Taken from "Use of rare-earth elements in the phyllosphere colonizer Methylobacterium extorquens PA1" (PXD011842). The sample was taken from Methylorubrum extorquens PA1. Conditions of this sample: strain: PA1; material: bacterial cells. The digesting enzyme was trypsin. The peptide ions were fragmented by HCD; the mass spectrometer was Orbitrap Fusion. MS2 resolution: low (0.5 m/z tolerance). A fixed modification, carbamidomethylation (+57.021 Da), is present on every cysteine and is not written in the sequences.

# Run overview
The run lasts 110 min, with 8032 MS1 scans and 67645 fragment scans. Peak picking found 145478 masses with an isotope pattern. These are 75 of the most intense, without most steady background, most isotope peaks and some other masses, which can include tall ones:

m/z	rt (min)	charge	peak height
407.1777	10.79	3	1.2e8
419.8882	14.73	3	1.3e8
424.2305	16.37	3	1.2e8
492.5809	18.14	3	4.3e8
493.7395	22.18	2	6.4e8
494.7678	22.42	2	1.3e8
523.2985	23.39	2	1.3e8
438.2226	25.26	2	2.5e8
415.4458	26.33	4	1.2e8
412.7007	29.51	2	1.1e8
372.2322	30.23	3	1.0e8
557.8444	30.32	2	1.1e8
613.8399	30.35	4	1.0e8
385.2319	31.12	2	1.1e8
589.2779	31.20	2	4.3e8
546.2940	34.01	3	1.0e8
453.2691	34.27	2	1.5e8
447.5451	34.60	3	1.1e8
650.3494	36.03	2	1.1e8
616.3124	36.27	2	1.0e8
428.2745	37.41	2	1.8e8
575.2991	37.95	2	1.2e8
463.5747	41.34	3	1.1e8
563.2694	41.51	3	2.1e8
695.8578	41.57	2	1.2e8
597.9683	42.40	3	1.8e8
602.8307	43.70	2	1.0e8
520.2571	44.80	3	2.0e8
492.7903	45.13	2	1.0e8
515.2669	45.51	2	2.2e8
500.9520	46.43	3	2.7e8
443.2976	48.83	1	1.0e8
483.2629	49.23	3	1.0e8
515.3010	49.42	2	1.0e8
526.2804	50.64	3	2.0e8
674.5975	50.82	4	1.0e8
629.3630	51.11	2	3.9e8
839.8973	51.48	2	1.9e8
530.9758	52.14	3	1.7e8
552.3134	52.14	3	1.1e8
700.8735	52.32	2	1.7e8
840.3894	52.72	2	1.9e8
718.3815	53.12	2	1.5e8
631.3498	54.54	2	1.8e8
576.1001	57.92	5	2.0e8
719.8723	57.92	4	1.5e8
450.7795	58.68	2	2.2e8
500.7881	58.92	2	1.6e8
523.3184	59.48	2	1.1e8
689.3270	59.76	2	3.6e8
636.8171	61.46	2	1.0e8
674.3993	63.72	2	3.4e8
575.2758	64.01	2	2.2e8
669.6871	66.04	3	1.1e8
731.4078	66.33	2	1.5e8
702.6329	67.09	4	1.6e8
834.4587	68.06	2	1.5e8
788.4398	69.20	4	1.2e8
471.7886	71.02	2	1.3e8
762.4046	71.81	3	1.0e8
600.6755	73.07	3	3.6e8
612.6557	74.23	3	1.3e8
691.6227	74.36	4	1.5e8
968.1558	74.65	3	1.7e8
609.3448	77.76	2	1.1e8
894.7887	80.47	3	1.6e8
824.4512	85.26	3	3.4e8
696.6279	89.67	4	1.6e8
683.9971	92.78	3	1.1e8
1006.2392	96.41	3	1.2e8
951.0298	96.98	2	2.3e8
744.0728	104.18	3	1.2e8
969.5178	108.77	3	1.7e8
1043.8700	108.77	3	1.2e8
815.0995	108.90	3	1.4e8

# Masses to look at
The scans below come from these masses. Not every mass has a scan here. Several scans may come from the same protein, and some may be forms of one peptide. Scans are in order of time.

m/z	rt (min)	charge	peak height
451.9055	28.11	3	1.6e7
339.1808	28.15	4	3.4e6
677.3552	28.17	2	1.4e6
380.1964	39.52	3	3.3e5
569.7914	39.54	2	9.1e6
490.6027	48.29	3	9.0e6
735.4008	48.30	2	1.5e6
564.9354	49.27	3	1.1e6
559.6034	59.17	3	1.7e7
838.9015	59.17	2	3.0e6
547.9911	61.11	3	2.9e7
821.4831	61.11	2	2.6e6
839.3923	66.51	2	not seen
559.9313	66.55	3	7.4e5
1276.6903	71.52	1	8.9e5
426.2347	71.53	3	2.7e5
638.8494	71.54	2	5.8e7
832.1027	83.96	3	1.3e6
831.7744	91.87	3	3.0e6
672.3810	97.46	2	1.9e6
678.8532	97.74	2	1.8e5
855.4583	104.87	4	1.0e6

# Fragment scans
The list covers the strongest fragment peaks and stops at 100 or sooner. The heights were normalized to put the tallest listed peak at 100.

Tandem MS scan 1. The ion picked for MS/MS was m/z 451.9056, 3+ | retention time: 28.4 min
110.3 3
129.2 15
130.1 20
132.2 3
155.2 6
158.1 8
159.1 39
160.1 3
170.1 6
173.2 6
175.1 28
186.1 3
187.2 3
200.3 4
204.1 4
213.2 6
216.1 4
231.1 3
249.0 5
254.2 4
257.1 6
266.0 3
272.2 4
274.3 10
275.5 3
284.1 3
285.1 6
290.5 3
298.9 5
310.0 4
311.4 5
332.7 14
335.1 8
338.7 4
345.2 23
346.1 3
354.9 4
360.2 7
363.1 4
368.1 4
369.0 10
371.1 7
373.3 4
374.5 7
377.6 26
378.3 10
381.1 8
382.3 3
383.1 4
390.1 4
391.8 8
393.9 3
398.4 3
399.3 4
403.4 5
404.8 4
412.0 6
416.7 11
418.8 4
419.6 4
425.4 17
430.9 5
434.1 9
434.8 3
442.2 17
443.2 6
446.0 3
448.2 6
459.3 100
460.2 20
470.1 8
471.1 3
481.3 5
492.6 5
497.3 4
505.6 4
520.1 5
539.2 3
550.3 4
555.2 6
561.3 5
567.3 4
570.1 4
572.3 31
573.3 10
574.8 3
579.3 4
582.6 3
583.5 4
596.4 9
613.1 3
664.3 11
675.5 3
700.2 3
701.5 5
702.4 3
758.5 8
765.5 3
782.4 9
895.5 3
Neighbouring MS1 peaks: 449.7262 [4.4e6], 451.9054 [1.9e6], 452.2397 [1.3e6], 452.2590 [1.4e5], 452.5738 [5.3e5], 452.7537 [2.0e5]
Assigned peaks: 158.1: y1-NH3+, 159.1: imm W, 175.1: y1+, 216.1: b2+, 274.3: y2+, 345.2: y3+, 391.8: b6++, 459.3: y4+, 460.2: y4+ isotope, 481.3: b4+, 572.3: y5+, 573.3: y5+ isotope, 596.4: b5+, 758.5: y6+, 782.4: b6+, 895.5: b7+
Top candidate: SKHQDWLNAVR
Confidence in the match: 99%
Source protein: ATP synthase subunit alpha (atpA, A9W2R3, Methylorubrum extorquens)

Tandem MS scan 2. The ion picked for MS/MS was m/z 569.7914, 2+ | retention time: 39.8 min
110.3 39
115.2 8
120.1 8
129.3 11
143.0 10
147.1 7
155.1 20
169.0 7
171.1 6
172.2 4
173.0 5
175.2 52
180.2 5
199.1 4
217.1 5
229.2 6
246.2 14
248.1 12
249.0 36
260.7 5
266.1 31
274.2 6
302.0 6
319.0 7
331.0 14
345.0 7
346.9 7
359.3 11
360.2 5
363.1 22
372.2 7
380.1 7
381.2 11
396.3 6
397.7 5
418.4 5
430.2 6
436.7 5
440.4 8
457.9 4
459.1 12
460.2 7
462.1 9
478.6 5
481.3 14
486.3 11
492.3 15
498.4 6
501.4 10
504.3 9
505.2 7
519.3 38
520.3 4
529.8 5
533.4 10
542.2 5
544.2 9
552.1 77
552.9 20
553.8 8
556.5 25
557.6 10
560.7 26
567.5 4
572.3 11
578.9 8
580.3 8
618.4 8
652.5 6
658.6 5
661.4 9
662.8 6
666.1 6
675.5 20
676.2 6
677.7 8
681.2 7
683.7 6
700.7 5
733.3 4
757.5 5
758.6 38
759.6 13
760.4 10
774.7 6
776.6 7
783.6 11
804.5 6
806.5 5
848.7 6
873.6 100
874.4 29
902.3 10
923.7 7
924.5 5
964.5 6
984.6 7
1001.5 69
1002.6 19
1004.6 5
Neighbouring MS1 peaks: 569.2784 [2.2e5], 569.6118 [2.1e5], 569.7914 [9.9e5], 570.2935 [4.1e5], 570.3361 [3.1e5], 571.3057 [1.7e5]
Relative to scan 1, the neutral mass is about 215.13 Da lighter. Shared peaks include that scan's y1+, y2+, y4+, y5+ and y6+. Shifted by that mass: that scan's b4+ to 266.1 (b2+ here), b5+ to 381.2 (b3+ here).
Assigned peaks: 175.2: y1+, 248.1: b2-H2O+, 249.0: b2-NH3+, 266.1: b2+, 274.2: y2+, 363.1: b3-H2O+, 381.2: b3+, 459.1: y4+, 501.4: y8++, 560.7: prec-H2O++, 572.3: y5+, 758.6: y6+, 759.6: y6+ isotope, 873.6: y7+, 874.4: y7+ isotope, 964.5: b8+, 1001.5: y8+, 1002.6: y8+ isotope
Top candidate: HQDWLNAVR
Confidence in the match: 99%
Source protein: ATP synthase subunit alpha (atpA, A9W2R3, Methylorubrum extorquens)

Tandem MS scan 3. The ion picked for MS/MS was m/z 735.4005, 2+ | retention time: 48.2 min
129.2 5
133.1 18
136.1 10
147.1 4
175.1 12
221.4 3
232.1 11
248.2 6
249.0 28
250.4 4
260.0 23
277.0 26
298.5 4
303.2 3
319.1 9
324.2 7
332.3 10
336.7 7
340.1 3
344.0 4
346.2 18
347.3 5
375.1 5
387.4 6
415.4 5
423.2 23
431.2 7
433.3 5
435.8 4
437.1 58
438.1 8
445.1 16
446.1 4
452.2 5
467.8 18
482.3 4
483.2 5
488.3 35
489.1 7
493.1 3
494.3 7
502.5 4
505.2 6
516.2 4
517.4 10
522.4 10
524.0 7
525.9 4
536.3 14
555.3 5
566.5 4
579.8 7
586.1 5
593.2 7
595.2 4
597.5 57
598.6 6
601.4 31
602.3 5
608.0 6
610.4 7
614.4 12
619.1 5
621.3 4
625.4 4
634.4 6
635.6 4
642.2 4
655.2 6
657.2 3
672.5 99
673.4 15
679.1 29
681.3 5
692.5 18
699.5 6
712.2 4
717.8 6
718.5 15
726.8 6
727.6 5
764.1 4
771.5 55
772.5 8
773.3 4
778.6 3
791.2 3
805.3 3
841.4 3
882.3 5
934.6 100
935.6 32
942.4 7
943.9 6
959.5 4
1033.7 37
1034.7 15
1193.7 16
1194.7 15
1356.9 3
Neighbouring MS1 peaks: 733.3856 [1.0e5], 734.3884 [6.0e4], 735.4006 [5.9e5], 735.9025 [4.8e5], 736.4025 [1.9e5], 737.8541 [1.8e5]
Assigned peaks: 136.1: imm Y, 175.1: y1+, 249.0: a2+, 277.0: b2+, 303.2: y2+, 431.2: y3+, 437.1: b3+, 438.1: b3+ isotope, 467.8: y8++, 488.3: y4+, 489.1: y4+ isotope, 517.4: y9++, 536.3: b4+, 597.5: y10++, 601.4: y5+, 602.3: y5+ isotope, 672.5: y6+, 673.4: y6+ isotope, 679.1: y11++, 681.3: b5-H2O+, 699.5: b5+, 771.5: y7+, 772.5: y7+ isotope, 934.6: y8+, 935.6: y8+ isotope, 1033.7: y9+, 1034.7: y9+ isotope, 1193.7: y10+, 1194.7: y10+ isotope, 1356.9: y11+
Top candidate: LYCVYVAIGQKR
Confidence in the match: 99%
Source protein: ATP synthase subunit alpha (atpA, A9W2R3, Methylorubrum extorquens)

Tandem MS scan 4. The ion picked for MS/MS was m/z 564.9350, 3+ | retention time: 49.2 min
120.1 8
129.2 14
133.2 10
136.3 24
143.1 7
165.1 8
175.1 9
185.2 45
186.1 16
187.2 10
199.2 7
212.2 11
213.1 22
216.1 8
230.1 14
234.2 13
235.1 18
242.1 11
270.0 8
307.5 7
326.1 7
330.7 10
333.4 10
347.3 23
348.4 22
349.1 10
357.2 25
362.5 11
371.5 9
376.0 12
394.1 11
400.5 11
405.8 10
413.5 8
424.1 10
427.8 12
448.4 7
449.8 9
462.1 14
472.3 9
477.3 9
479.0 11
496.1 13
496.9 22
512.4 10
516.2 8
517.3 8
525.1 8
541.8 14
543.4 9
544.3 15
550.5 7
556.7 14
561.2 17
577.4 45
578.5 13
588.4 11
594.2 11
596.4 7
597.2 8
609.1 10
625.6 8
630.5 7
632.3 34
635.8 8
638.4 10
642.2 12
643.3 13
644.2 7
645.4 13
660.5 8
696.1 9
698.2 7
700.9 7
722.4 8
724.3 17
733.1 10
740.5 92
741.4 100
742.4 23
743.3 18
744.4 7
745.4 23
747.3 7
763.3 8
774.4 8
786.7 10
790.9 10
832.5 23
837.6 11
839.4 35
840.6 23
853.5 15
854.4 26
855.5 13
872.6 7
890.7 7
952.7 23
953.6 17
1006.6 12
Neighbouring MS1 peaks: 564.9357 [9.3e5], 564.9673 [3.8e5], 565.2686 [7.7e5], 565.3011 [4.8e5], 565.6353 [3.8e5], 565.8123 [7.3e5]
Assigned peaks: 129.2: y1-H2O+, 136.3: imm Y, 212.2: b2-H2O+, 230.1: b2+, 234.2: y2+, 347.3: y3+, 371.5: b7++, 427.8: b8++, 577.4: y5+, 578.5: y5+ isotope, 630.5: y11++, 740.5: y6+, 741.4: b7+, 742.4: b7+ isotope, 839.4: y7+, 840.6: y7+ isotope, 854.4: b8+, 855.5: b8+ isotope, 952.7: y8+
Top candidate: DNGM(+15.99)HAVIVYDDLSK
Confidence in the match: 98%
Source protein: ATP synthase subunit alpha (atpA, A9W2R3, Methylorubrum extorquens)

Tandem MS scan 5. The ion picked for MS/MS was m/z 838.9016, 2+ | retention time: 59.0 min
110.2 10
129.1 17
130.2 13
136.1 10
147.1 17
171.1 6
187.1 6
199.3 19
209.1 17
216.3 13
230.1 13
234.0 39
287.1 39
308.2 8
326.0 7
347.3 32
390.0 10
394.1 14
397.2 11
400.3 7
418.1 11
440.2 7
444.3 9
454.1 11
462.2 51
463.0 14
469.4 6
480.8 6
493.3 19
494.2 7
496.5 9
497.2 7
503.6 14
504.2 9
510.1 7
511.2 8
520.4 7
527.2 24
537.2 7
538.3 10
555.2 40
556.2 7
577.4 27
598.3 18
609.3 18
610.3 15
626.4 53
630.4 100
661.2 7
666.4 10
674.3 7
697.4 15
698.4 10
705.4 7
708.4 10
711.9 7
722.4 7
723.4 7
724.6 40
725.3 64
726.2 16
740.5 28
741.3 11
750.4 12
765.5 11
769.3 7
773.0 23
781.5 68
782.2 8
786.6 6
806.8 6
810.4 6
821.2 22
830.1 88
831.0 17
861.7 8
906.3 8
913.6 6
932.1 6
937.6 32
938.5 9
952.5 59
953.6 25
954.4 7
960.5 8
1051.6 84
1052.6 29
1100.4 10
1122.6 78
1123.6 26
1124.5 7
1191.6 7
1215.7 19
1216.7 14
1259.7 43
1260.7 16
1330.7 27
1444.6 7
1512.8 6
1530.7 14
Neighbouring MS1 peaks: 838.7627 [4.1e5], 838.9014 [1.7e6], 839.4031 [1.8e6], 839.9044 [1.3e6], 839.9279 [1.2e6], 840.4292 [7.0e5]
Compared with scan 4, this peptide measures about 15.99 Da lighter. The peaks in common include scan 4's b2+, y2+, y3+, y5+, y6+, y8+ and y11++. Shifted by that mass: scan 4's b7+ to 725.3.
Assigned peaks: 110.2: imm H, 129.1: y1-H2O+, 136.1: imm Y, 147.1: y1+, 230.1: b2+, 234.0: y2+, 287.1: b3+, 347.3: y3+, 400.3: b4-H2O+, 418.1: b4+, 444.3: y4-H2O+, 462.2: y4+, 463.0: y4+ isotope, 527.2: a5+, 537.2: b5-H2O+, 538.3: b5-NH3+, 555.2: b5+, 556.2: b5+ isotope, 577.4: y5+, 598.3: a6+, 609.3: b6-NH3+, 626.4: b6+, 630.4: y11++, 708.4: b7-NH3+, 724.6: y13++, 725.3: b7+, 726.2: b7+ isotope, 740.5: y6+, 741.3: y6+ isotope, 781.5: y14++, 810.4: a8+, 830.1: prec-H2O++, 937.6: b9+, 938.5: b9+ isotope, 952.5: y8+, 953.6: y8+ isotope, 1051.6: y9+, 1052.6: y9+ isotope, 1100.4: b10+, 1122.6: y10+, 1123.6: y10+ isotope, 1215.7: b11+, 1216.7: b11+ isotope, 1259.7: y11+, 1260.7: y11+ isotope, 1330.7: b12+, 1512.8: b14-H2O+, 1530.7: b14+
Top candidate: DNGMHAVIVYDDLSK
Confidence in the match: 99%
Source protein: ATP synthase subunit alpha (atpA, A9W2R3, Methylorubrum extorquens)

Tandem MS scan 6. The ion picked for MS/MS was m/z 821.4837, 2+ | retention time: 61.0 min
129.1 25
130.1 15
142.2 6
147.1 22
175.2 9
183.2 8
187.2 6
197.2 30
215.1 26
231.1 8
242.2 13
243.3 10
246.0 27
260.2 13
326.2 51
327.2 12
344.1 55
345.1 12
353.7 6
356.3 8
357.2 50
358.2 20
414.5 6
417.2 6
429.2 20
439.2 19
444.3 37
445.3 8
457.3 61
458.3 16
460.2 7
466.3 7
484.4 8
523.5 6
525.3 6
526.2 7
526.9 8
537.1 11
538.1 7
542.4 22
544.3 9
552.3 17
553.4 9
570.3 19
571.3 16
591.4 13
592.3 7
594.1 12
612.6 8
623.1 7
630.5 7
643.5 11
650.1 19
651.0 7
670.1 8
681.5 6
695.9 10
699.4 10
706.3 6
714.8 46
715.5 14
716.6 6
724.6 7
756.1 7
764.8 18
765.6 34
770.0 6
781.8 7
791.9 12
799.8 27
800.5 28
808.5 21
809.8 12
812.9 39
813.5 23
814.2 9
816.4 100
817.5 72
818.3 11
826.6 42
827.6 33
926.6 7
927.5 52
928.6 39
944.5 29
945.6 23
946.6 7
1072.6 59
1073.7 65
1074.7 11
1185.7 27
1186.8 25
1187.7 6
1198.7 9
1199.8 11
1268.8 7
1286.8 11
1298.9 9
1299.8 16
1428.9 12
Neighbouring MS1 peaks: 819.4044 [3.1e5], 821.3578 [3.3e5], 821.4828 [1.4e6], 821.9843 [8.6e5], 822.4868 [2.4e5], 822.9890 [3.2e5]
Assigned peaks: 129.1: y1-H2O+, 147.1: y1+, 187.2: a2+, 197.2: b2-H2O+, 215.1: b2+, 242.2: y2-H2O+, 260.2: y2+, 326.2: b3-H2O+, 344.1: b3+, 357.2: y3+, 429.2: a4+, 439.2: b4-H2O+, 444.3: y4+, 445.3: y4+ isotope, 457.3: b4+, 458.3: b4+ isotope, 542.4: a5+, 552.3: b5-H2O+, 570.3: b5+, 591.4: y5+, 643.5: b11++, 650.1: y11++, 681.5: b6-NH3+, 714.8: y12++, 756.1: y13-H2O++, 764.8: y13++, 808.5: b7-H2O+, 812.9: prec-H2O++, 816.4: y7+, 826.6: b7+, 926.6: y8-H2O+, 927.5: y8-NH3+, 944.5: y8+, 1072.6: y9+, 1185.7: y10+, 1186.8: y10+ isotope, 1198.7: b10+, 1298.9: y11+
Top candidate: LTELLKQPQFSPLK
Confidence in the match: 99%
Source protein: ATP synthase subunit alpha (atpA, A9W2R3, Methylorubrum extorquens)

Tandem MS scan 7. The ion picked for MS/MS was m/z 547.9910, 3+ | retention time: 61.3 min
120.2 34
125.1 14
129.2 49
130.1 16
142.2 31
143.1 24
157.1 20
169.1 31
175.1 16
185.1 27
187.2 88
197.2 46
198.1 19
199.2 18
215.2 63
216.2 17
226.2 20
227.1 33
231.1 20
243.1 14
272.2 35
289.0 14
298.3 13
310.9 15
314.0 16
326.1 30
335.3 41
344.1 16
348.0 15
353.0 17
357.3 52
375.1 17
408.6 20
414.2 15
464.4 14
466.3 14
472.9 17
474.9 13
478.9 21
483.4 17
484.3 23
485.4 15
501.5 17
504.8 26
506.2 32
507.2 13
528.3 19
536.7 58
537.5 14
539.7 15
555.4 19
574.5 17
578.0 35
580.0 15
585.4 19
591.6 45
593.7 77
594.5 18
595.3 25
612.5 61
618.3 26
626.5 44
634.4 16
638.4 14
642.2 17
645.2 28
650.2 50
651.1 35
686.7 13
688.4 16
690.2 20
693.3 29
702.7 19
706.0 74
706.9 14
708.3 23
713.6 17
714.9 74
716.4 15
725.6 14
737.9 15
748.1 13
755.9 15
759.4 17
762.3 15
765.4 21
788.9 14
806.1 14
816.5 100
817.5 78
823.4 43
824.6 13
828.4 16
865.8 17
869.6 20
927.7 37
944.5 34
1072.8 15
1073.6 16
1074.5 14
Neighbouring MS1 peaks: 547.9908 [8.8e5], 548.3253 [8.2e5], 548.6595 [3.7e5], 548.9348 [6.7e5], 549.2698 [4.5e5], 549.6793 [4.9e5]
Same neutral mass as scan 6, at another charge and at about the same time. Recurring here: that scan's b2+, b3+, y3+, y7+, y8+, y11++ and y12++.
Assigned peaks: 120.2: imm F, 129.2: y1-H2O+, 187.2: a2+, 197.2: b2-H2O+, 215.2: b2+, 344.1: b3+, 357.3: y3+, 472.9: y8++, 536.7: y9++, 593.7: y10++, 650.2: y11++, 714.9: y12++, 816.5: y7+, 944.5: y8+
Top candidate: LTELLKQPQFSPLK
Confidence in the match: 99%
Source protein: ATP synthase subunit alpha (atpA, A9W2R3, Methylorubrum extorquens)

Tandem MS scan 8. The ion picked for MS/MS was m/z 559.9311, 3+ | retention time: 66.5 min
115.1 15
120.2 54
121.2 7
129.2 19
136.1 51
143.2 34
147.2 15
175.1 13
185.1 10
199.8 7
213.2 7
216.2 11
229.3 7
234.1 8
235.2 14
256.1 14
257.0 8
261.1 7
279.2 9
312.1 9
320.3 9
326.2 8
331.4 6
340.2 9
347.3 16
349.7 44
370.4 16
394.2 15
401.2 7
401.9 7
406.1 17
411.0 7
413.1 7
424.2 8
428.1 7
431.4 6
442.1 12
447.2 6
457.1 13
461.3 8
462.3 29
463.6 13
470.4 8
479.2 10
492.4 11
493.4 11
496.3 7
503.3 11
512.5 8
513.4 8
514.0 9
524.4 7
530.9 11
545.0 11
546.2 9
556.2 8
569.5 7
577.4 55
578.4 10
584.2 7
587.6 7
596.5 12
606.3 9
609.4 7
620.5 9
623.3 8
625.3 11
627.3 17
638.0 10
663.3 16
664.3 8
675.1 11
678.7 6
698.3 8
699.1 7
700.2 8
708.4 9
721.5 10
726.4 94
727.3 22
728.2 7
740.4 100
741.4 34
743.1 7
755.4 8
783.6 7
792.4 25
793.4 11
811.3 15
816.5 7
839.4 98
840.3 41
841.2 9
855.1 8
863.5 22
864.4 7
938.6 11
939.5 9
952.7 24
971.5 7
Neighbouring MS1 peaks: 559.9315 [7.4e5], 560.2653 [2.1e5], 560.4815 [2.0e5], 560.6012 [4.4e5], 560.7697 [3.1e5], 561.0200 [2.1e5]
Relative to scan 5, the neutral mass is about 0.98 Da heavier. The peaks in common include scan 5's y1+, y2+, y3+, y4+, y5+, y6+ and y8+.
Assigned peaks: 129.2: y1-H2O+, 136.1: imm Y, 147.2: y1+, 216.2: y2-H2O+, 234.1: y2+, 347.3: y3+, 401.2: b4-H2O+, 462.3: y4+, 556.2: b5+, 577.4: y5+, 578.4: y5+ isotope, 627.3: b6+, 726.4: b7+, 727.3: b7+ isotope, 740.4: y6+, 741.4: y6+ isotope, 839.4: b8+ or y7+, 952.7: y8+
Top candidate: DN(+0.98)GMHAVIVYDDLSK
Confidence in the match: 95%
Source protein: ATP synthase subunit alpha (atpA, A9W2R3, Methylorubrum extorquens)

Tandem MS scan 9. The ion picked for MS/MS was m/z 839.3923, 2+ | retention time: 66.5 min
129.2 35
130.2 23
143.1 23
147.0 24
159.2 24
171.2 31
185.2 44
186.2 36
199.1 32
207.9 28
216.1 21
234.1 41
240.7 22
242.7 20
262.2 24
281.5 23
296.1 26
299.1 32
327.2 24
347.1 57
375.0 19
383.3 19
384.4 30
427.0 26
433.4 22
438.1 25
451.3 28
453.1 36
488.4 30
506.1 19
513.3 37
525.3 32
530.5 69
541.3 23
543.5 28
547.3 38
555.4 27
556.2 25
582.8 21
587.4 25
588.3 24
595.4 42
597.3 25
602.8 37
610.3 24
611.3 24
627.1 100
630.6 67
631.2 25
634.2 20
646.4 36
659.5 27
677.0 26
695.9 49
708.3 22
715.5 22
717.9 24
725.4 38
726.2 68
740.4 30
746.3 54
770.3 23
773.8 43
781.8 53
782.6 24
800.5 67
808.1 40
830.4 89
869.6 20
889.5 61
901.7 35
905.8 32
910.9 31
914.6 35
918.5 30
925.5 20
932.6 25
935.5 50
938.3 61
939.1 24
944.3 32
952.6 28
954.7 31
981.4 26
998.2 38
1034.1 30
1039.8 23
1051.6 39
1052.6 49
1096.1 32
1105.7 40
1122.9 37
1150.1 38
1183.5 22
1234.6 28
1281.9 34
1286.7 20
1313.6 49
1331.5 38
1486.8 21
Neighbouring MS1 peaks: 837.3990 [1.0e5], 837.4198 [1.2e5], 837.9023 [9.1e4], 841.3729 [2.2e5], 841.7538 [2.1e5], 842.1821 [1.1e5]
Same neutral mass as scan 8, at another charge and at about the same time. Recurring here: scan 8's b6+, b7+, y1+, y2+, y3+ and y6+.
Assigned peaks: 147.0: y1+, 216.1: y2-H2O+, 234.1: y2+, 347.1: y3+, 627.1: b6+, 630.6: y11++, 695.9: y12++, 715.5: y13-H2O++, 726.2: b7+, 740.4: y6+, 781.8: y14++, 830.4: prec-H2O++, 938.3: b9+, 939.1: b9+ isotope, 1051.6: y9+, 1331.5: b12+
Top candidate: DN(+0.98)GMHAVIVYDDLSK
Confidence in the match: 95%
Source protein: ATP synthase subunit alpha (atpA, A9W2R3, Methylorubrum extorquens)

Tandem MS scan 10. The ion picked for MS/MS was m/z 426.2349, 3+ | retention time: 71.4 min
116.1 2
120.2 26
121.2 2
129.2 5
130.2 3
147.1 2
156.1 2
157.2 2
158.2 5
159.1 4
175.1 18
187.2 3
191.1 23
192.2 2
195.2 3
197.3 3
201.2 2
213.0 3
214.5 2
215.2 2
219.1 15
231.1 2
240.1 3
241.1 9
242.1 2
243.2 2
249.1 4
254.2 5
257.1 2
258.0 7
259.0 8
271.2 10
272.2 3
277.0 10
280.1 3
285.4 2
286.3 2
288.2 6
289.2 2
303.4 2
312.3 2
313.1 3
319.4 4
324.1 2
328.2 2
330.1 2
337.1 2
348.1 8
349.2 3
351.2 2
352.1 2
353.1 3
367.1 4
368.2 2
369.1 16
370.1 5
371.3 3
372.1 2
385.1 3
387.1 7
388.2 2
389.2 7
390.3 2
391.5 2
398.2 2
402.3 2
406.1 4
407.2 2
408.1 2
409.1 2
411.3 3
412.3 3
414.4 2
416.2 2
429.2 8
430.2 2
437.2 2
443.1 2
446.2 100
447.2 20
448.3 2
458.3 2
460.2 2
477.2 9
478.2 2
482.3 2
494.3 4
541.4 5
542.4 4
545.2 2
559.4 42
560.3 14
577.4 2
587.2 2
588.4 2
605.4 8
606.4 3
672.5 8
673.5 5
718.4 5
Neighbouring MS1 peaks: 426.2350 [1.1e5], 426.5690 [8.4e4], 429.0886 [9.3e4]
Assigned peaks: 120.2: imm F, 175.1: y1+, 191.1: a2+, 219.1: b2+, 271.2: y2-NH3+ or y5-H2O++, 288.2: y2+, 348.1: b3+, 389.2: y3+, 390.3: y3+ isotope, 429.2: y4-NH3+, 430.2: y4-NH3+ isotope, 446.2: y4+, 447.2: y4+ isotope, 477.2: b4+, 478.2: b4+ isotope, 559.4: y5+, 560.3: y5+ isotope, 605.4: b5+, 606.4: b5+ isotope, 672.5: y6+, 673.5: y6+ isotope, 718.4: b6+
Top candidate: AFEEQLLGTLR
Confidence in the match: 99%
Source protein: ATP synthase subunit alpha (atpA, A9W2R3, Methylorubrum extorquens)

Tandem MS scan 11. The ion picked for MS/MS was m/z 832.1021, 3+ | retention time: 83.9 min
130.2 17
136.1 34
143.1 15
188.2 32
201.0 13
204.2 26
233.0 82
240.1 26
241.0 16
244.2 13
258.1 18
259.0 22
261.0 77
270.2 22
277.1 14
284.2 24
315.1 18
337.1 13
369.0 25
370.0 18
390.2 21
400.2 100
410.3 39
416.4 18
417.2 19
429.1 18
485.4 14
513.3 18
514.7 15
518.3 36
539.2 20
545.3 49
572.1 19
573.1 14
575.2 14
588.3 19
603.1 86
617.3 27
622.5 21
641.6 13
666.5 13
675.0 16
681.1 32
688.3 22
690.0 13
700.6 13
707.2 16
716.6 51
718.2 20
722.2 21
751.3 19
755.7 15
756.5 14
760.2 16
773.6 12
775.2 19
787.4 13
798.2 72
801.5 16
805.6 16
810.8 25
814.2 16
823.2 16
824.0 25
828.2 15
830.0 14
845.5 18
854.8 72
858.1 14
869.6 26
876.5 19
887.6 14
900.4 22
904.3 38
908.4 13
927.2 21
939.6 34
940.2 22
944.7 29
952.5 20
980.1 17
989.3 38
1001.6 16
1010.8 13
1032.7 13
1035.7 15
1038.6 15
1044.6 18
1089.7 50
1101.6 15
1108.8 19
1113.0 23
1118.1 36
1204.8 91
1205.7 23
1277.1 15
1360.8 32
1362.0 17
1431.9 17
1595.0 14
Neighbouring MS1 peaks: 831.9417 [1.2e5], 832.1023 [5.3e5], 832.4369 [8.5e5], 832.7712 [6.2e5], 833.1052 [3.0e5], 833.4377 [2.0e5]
Assigned peaks: 136.1: imm Y, 204.2: y2+, 233.0: a2+, 261.0: b2+, 390.2: b3+, 400.2: y4+, 513.3: y5+, 518.3: b4+, 545.3: y10++, 603.1: y11++, 617.3: b5+, 641.6: y6+, 681.1: y13++, 688.3: b6+, 716.6: y14++, 756.5: y7+, 787.4: b7+, 798.2: y15++, 854.8: y16++, 869.6: y8+, 900.4: b8+, 904.3: y17++, 939.6: y18++, 989.3: y19++, 1032.7: y9+, 1089.7: y10+, 1118.1: y21++, 1204.8: y11+, 1205.7: y11+ isotope, 1360.8: y13+, 1362.0: y13+ isotope, 1431.9: y14+, 1595.0: y15+
Top candidate: MEEQVAVIYAGVN(+0.98)GYLDKLPVGK
Confidence in the match: 99%
Source protein: ATP synthase subunit alpha (atpA, A9W2R3, Methylorubrum extorquens)

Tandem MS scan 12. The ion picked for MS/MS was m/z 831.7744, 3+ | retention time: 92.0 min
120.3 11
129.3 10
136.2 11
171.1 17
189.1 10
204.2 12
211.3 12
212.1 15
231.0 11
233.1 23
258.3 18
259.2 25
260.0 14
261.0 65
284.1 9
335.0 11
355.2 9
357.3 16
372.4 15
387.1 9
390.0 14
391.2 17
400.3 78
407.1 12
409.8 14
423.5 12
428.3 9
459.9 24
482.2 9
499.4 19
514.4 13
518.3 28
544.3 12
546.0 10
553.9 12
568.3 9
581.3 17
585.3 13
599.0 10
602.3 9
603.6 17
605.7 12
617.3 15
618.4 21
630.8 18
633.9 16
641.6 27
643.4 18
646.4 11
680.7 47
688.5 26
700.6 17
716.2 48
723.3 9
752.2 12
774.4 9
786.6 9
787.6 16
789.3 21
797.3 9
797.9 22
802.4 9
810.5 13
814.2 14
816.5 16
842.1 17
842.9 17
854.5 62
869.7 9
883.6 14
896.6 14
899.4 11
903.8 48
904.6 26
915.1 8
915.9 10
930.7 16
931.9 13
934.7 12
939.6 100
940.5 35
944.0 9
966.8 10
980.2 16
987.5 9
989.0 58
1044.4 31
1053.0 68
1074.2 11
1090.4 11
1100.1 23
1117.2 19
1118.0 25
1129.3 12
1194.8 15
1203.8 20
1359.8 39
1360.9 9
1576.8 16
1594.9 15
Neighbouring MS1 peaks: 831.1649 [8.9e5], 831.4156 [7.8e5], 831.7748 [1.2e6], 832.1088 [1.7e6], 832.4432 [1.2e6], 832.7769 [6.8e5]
Compared with scan 11, this peptide measures about 0.98 Da lighter. The peaks in common include scan 11's b7+, y2+, y4+, y6+, y13++, y14++, y17++ and y19++.
Assigned peaks: 136.2: imm Y, 204.2: y2+, 261.0: b2+, 400.3: y4+, 518.3: b4+, 602.3: y11++, 617.3: b5+, 641.6: y6+, 680.7: y13++, 688.5: b6+, 716.2: y14++, 787.6: b7+, 869.7: y8+ or b16++, 903.8: y17++, 989.0: y19++, 1053.0: y20++, 1117.2: y21++, 1203.8: y11+, 1359.8: y13+, 1360.9: y13+ isotope
Top candidate: MEEQVAVIYAGVNGYLDKLPVGK
Confidence in the match: 99%
Source protein: ATP synthase subunit alpha (atpA, A9W2R3, Methylorubrum extorquens)

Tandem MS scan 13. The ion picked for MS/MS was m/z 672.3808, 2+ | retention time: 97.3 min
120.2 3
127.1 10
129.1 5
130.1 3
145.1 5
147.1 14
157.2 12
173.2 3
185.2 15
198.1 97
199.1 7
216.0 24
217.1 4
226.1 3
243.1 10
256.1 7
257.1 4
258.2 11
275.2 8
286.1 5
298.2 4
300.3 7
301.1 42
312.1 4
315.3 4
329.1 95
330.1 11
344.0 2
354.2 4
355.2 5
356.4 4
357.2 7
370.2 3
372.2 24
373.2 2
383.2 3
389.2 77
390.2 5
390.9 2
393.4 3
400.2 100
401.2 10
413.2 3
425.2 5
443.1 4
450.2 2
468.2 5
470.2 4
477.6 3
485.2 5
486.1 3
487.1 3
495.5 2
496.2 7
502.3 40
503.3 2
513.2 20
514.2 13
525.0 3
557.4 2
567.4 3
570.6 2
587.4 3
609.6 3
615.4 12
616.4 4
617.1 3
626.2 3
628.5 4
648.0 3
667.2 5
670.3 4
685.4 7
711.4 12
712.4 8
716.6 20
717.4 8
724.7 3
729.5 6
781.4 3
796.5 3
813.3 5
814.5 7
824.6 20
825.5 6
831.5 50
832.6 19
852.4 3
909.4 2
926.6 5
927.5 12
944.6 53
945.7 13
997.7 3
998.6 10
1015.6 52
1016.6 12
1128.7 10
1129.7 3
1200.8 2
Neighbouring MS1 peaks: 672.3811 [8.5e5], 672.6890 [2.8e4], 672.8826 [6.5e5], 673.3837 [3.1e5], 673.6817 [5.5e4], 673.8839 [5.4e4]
Assigned peaks: 129.1: y1-H2O+, 145.1: b1+, 147.1: y1+, 198.1: b2-H2O+, 216.0: b2+, 258.2: y2-NH3+, 275.2: y2+, 301.1: a3+, 329.1: b3+, 372.2: y3-NH3+ or a4+, 389.2: y3+, 390.2: y3+ isotope, 400.2: b4+, 401.2: b4+ isotope, 502.3: y4+, 503.3: y4+ isotope, 513.2: b5+, 615.4: y5+, 616.4: y5+ isotope, 628.5: b6+, 711.4: b7-H2O+, 729.5: b7+, 824.6: b8-H2O+, 825.5: b8-H2O+ isotope, 831.5: y7+, 832.6: y7+ isotope, 926.6: y8-H2O+, 927.5: y8-NH3+ or a9+, 944.6: y8+, 945.7: y8+ isotope, 1015.6: y9+, 1016.6: y9+ isotope, 1128.7: y10+, 1129.7: y10+ isotope
Top candidate: (+43.01)-TAIALDTILNQK
Confidence in the match: 90%
Source protein: ATP synthase subunit alpha (atpA, A9W2R3, Methylorubrum extorquens)

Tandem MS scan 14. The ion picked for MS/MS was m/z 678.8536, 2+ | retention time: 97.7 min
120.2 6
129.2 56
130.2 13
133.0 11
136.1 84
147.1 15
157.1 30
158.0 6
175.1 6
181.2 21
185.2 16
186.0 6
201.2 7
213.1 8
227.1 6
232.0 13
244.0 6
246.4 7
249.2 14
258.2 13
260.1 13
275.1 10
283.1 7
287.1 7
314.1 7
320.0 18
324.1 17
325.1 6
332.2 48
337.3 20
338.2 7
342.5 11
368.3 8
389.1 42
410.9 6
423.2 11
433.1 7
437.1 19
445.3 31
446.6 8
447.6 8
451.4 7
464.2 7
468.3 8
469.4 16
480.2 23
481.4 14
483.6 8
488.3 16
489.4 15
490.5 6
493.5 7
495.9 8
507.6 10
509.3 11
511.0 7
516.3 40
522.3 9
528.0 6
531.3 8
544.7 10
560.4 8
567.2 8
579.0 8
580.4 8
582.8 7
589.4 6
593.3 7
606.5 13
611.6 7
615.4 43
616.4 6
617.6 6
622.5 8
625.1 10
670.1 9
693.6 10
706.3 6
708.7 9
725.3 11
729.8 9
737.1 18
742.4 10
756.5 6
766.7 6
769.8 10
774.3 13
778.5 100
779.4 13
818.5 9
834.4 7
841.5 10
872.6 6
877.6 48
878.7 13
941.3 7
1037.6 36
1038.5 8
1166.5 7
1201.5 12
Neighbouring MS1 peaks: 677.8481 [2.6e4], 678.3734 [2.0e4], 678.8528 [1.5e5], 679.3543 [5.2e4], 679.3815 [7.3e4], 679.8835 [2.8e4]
Assigned peaks: 129.2: a1+, 136.1: imm Y, 147.1: y1+, 157.1: b1+, 258.2: y2-NH3+, 275.1: y2+, 320.0: b2+, 332.2: y3+, 445.3: y4+, 480.2: b3+, 516.3: y5+, 615.4: y6+, 616.4: y6+ isotope, 670.1: prec-H2O++, 742.4: b5+, 778.5: y7+, 779.4: y7+ isotope, 841.5: b6+, 877.6: y8+, 878.7: y8+ isotope, 1037.6: y9+, 1038.5: y9+ isotope
Top candidate: (+43.01)-LYCVYVAIGQK
Confidence in the match: 85%
Also possible: something else [15%]
Source protein: ATP synthase subunit alpha (atpA, A9W2R3, Methylorubrum extorquens)

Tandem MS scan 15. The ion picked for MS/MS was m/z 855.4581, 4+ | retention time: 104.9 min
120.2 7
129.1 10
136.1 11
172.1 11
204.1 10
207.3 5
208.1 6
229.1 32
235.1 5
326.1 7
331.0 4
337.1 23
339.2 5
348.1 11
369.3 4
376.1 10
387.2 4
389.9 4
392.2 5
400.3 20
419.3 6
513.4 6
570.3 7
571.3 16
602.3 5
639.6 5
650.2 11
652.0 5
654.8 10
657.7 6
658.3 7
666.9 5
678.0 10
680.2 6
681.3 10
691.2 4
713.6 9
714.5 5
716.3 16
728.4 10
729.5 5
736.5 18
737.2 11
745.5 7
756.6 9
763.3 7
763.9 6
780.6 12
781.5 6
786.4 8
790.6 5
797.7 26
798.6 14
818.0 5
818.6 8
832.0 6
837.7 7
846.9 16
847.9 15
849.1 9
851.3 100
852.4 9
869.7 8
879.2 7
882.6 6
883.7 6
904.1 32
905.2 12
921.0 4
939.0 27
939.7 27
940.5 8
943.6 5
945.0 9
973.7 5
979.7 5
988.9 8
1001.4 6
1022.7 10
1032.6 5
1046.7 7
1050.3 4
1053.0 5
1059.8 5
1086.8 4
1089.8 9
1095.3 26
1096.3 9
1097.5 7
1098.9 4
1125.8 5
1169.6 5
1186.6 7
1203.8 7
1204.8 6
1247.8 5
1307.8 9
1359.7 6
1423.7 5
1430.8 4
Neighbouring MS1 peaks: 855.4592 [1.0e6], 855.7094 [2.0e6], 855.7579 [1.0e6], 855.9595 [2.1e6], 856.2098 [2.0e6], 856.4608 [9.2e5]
Relative to scan 12, the neutral mass is about 925.50 Da heavier. The peaks in common include that scan's y2+, y4+, y11+, y13+ and y19++. Moved by the same mass: scan 12's b2+ to 1186.6 (b10+ here).
Assigned peaks: 120.2: imm F, 129.1: y1-H2O+, 136.1: imm Y, 204.1: y2+, 208.1: b2-H2O+, 326.1: a3+, 337.1: b3-NH3+, 400.3: y4+, 513.4: y5+, 570.3: b5-H2O+, 571.3: b5-NH3+, 756.6: y7+, 797.7: y15++, 851.3: prec-H2O++++, 869.7: y8+, 939.0: y18++, 988.9: y19++, 1032.6: y9+, 1089.8: y10+, 1169.6: b10-NH3+, 1186.6: b10+, 1203.8: y11+, 1204.8: y11+ isotope, 1359.7: y13+, 1430.8: y14+
Top candidate: QPQFSPLKMEEQVAVIYAGVNGYLDKLPVGK
Confidence in the match: 99%
Source protein: ATP synthase subunit alpha (atpA, A9W2R3, Methylorubrum extorquens)

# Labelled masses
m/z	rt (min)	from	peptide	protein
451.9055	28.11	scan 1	SKHQDWLNAVR	atpA
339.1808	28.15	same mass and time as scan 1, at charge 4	SKHQDWLNAVR	atpA
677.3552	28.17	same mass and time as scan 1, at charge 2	SKHQDWLNAVR	atpA
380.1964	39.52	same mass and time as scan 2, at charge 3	HQDWLNAVR	atpA
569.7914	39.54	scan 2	HQDWLNAVR	atpA
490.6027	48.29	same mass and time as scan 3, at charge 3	LYCVYVAIGQKR	atpA
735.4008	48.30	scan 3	LYCVYVAIGQKR	atpA
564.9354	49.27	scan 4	DNGM(+15.99)HAVIVYDDLSK	atpA
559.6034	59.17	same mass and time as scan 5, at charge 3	DNGMHAVIVYDDLSK	atpA
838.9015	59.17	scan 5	DNGMHAVIVYDDLSK	atpA
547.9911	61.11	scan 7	LTELLKQPQFSPLK	atpA
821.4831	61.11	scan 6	LTELLKQPQFSPLK	atpA
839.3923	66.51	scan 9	DN(+0.98)GMHAVIVYDDLSK	atpA
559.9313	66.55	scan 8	DN(+0.98)GMHAVIVYDDLSK	atpA
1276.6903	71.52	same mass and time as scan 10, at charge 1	AFEEQLLGTLR	atpA
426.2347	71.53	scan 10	AFEEQLLGTLR	atpA
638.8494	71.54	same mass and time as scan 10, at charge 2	AFEEQLLGTLR	atpA
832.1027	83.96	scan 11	MEEQVAVIYAGVN(+0.98)GYLDKLPVGK	atpA
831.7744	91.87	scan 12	MEEQVAVIYAGVNGYLDKLPVGK	atpA
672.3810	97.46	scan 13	(+43.01)-TAIALDTILNQK	atpA
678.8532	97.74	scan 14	(+43.01)-LYCVYVAIGQK	atpA
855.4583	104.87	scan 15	QPQFSPLKMEEQVAVIYAGVNGYLDKLPVGK	atpA

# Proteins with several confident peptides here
- Scans 1, 2, 3, 4, 5, 6, 7, 8, 9, 10, 11, 12, 13, 14 and 15: 10 peptides of ATP synthase subunit alpha (atpA, A9W2R3, Methylorubrum extorquens). These scans cover residues 176-187, 199-210, 259-273, 424-460 and 463-484 of its 509 residues.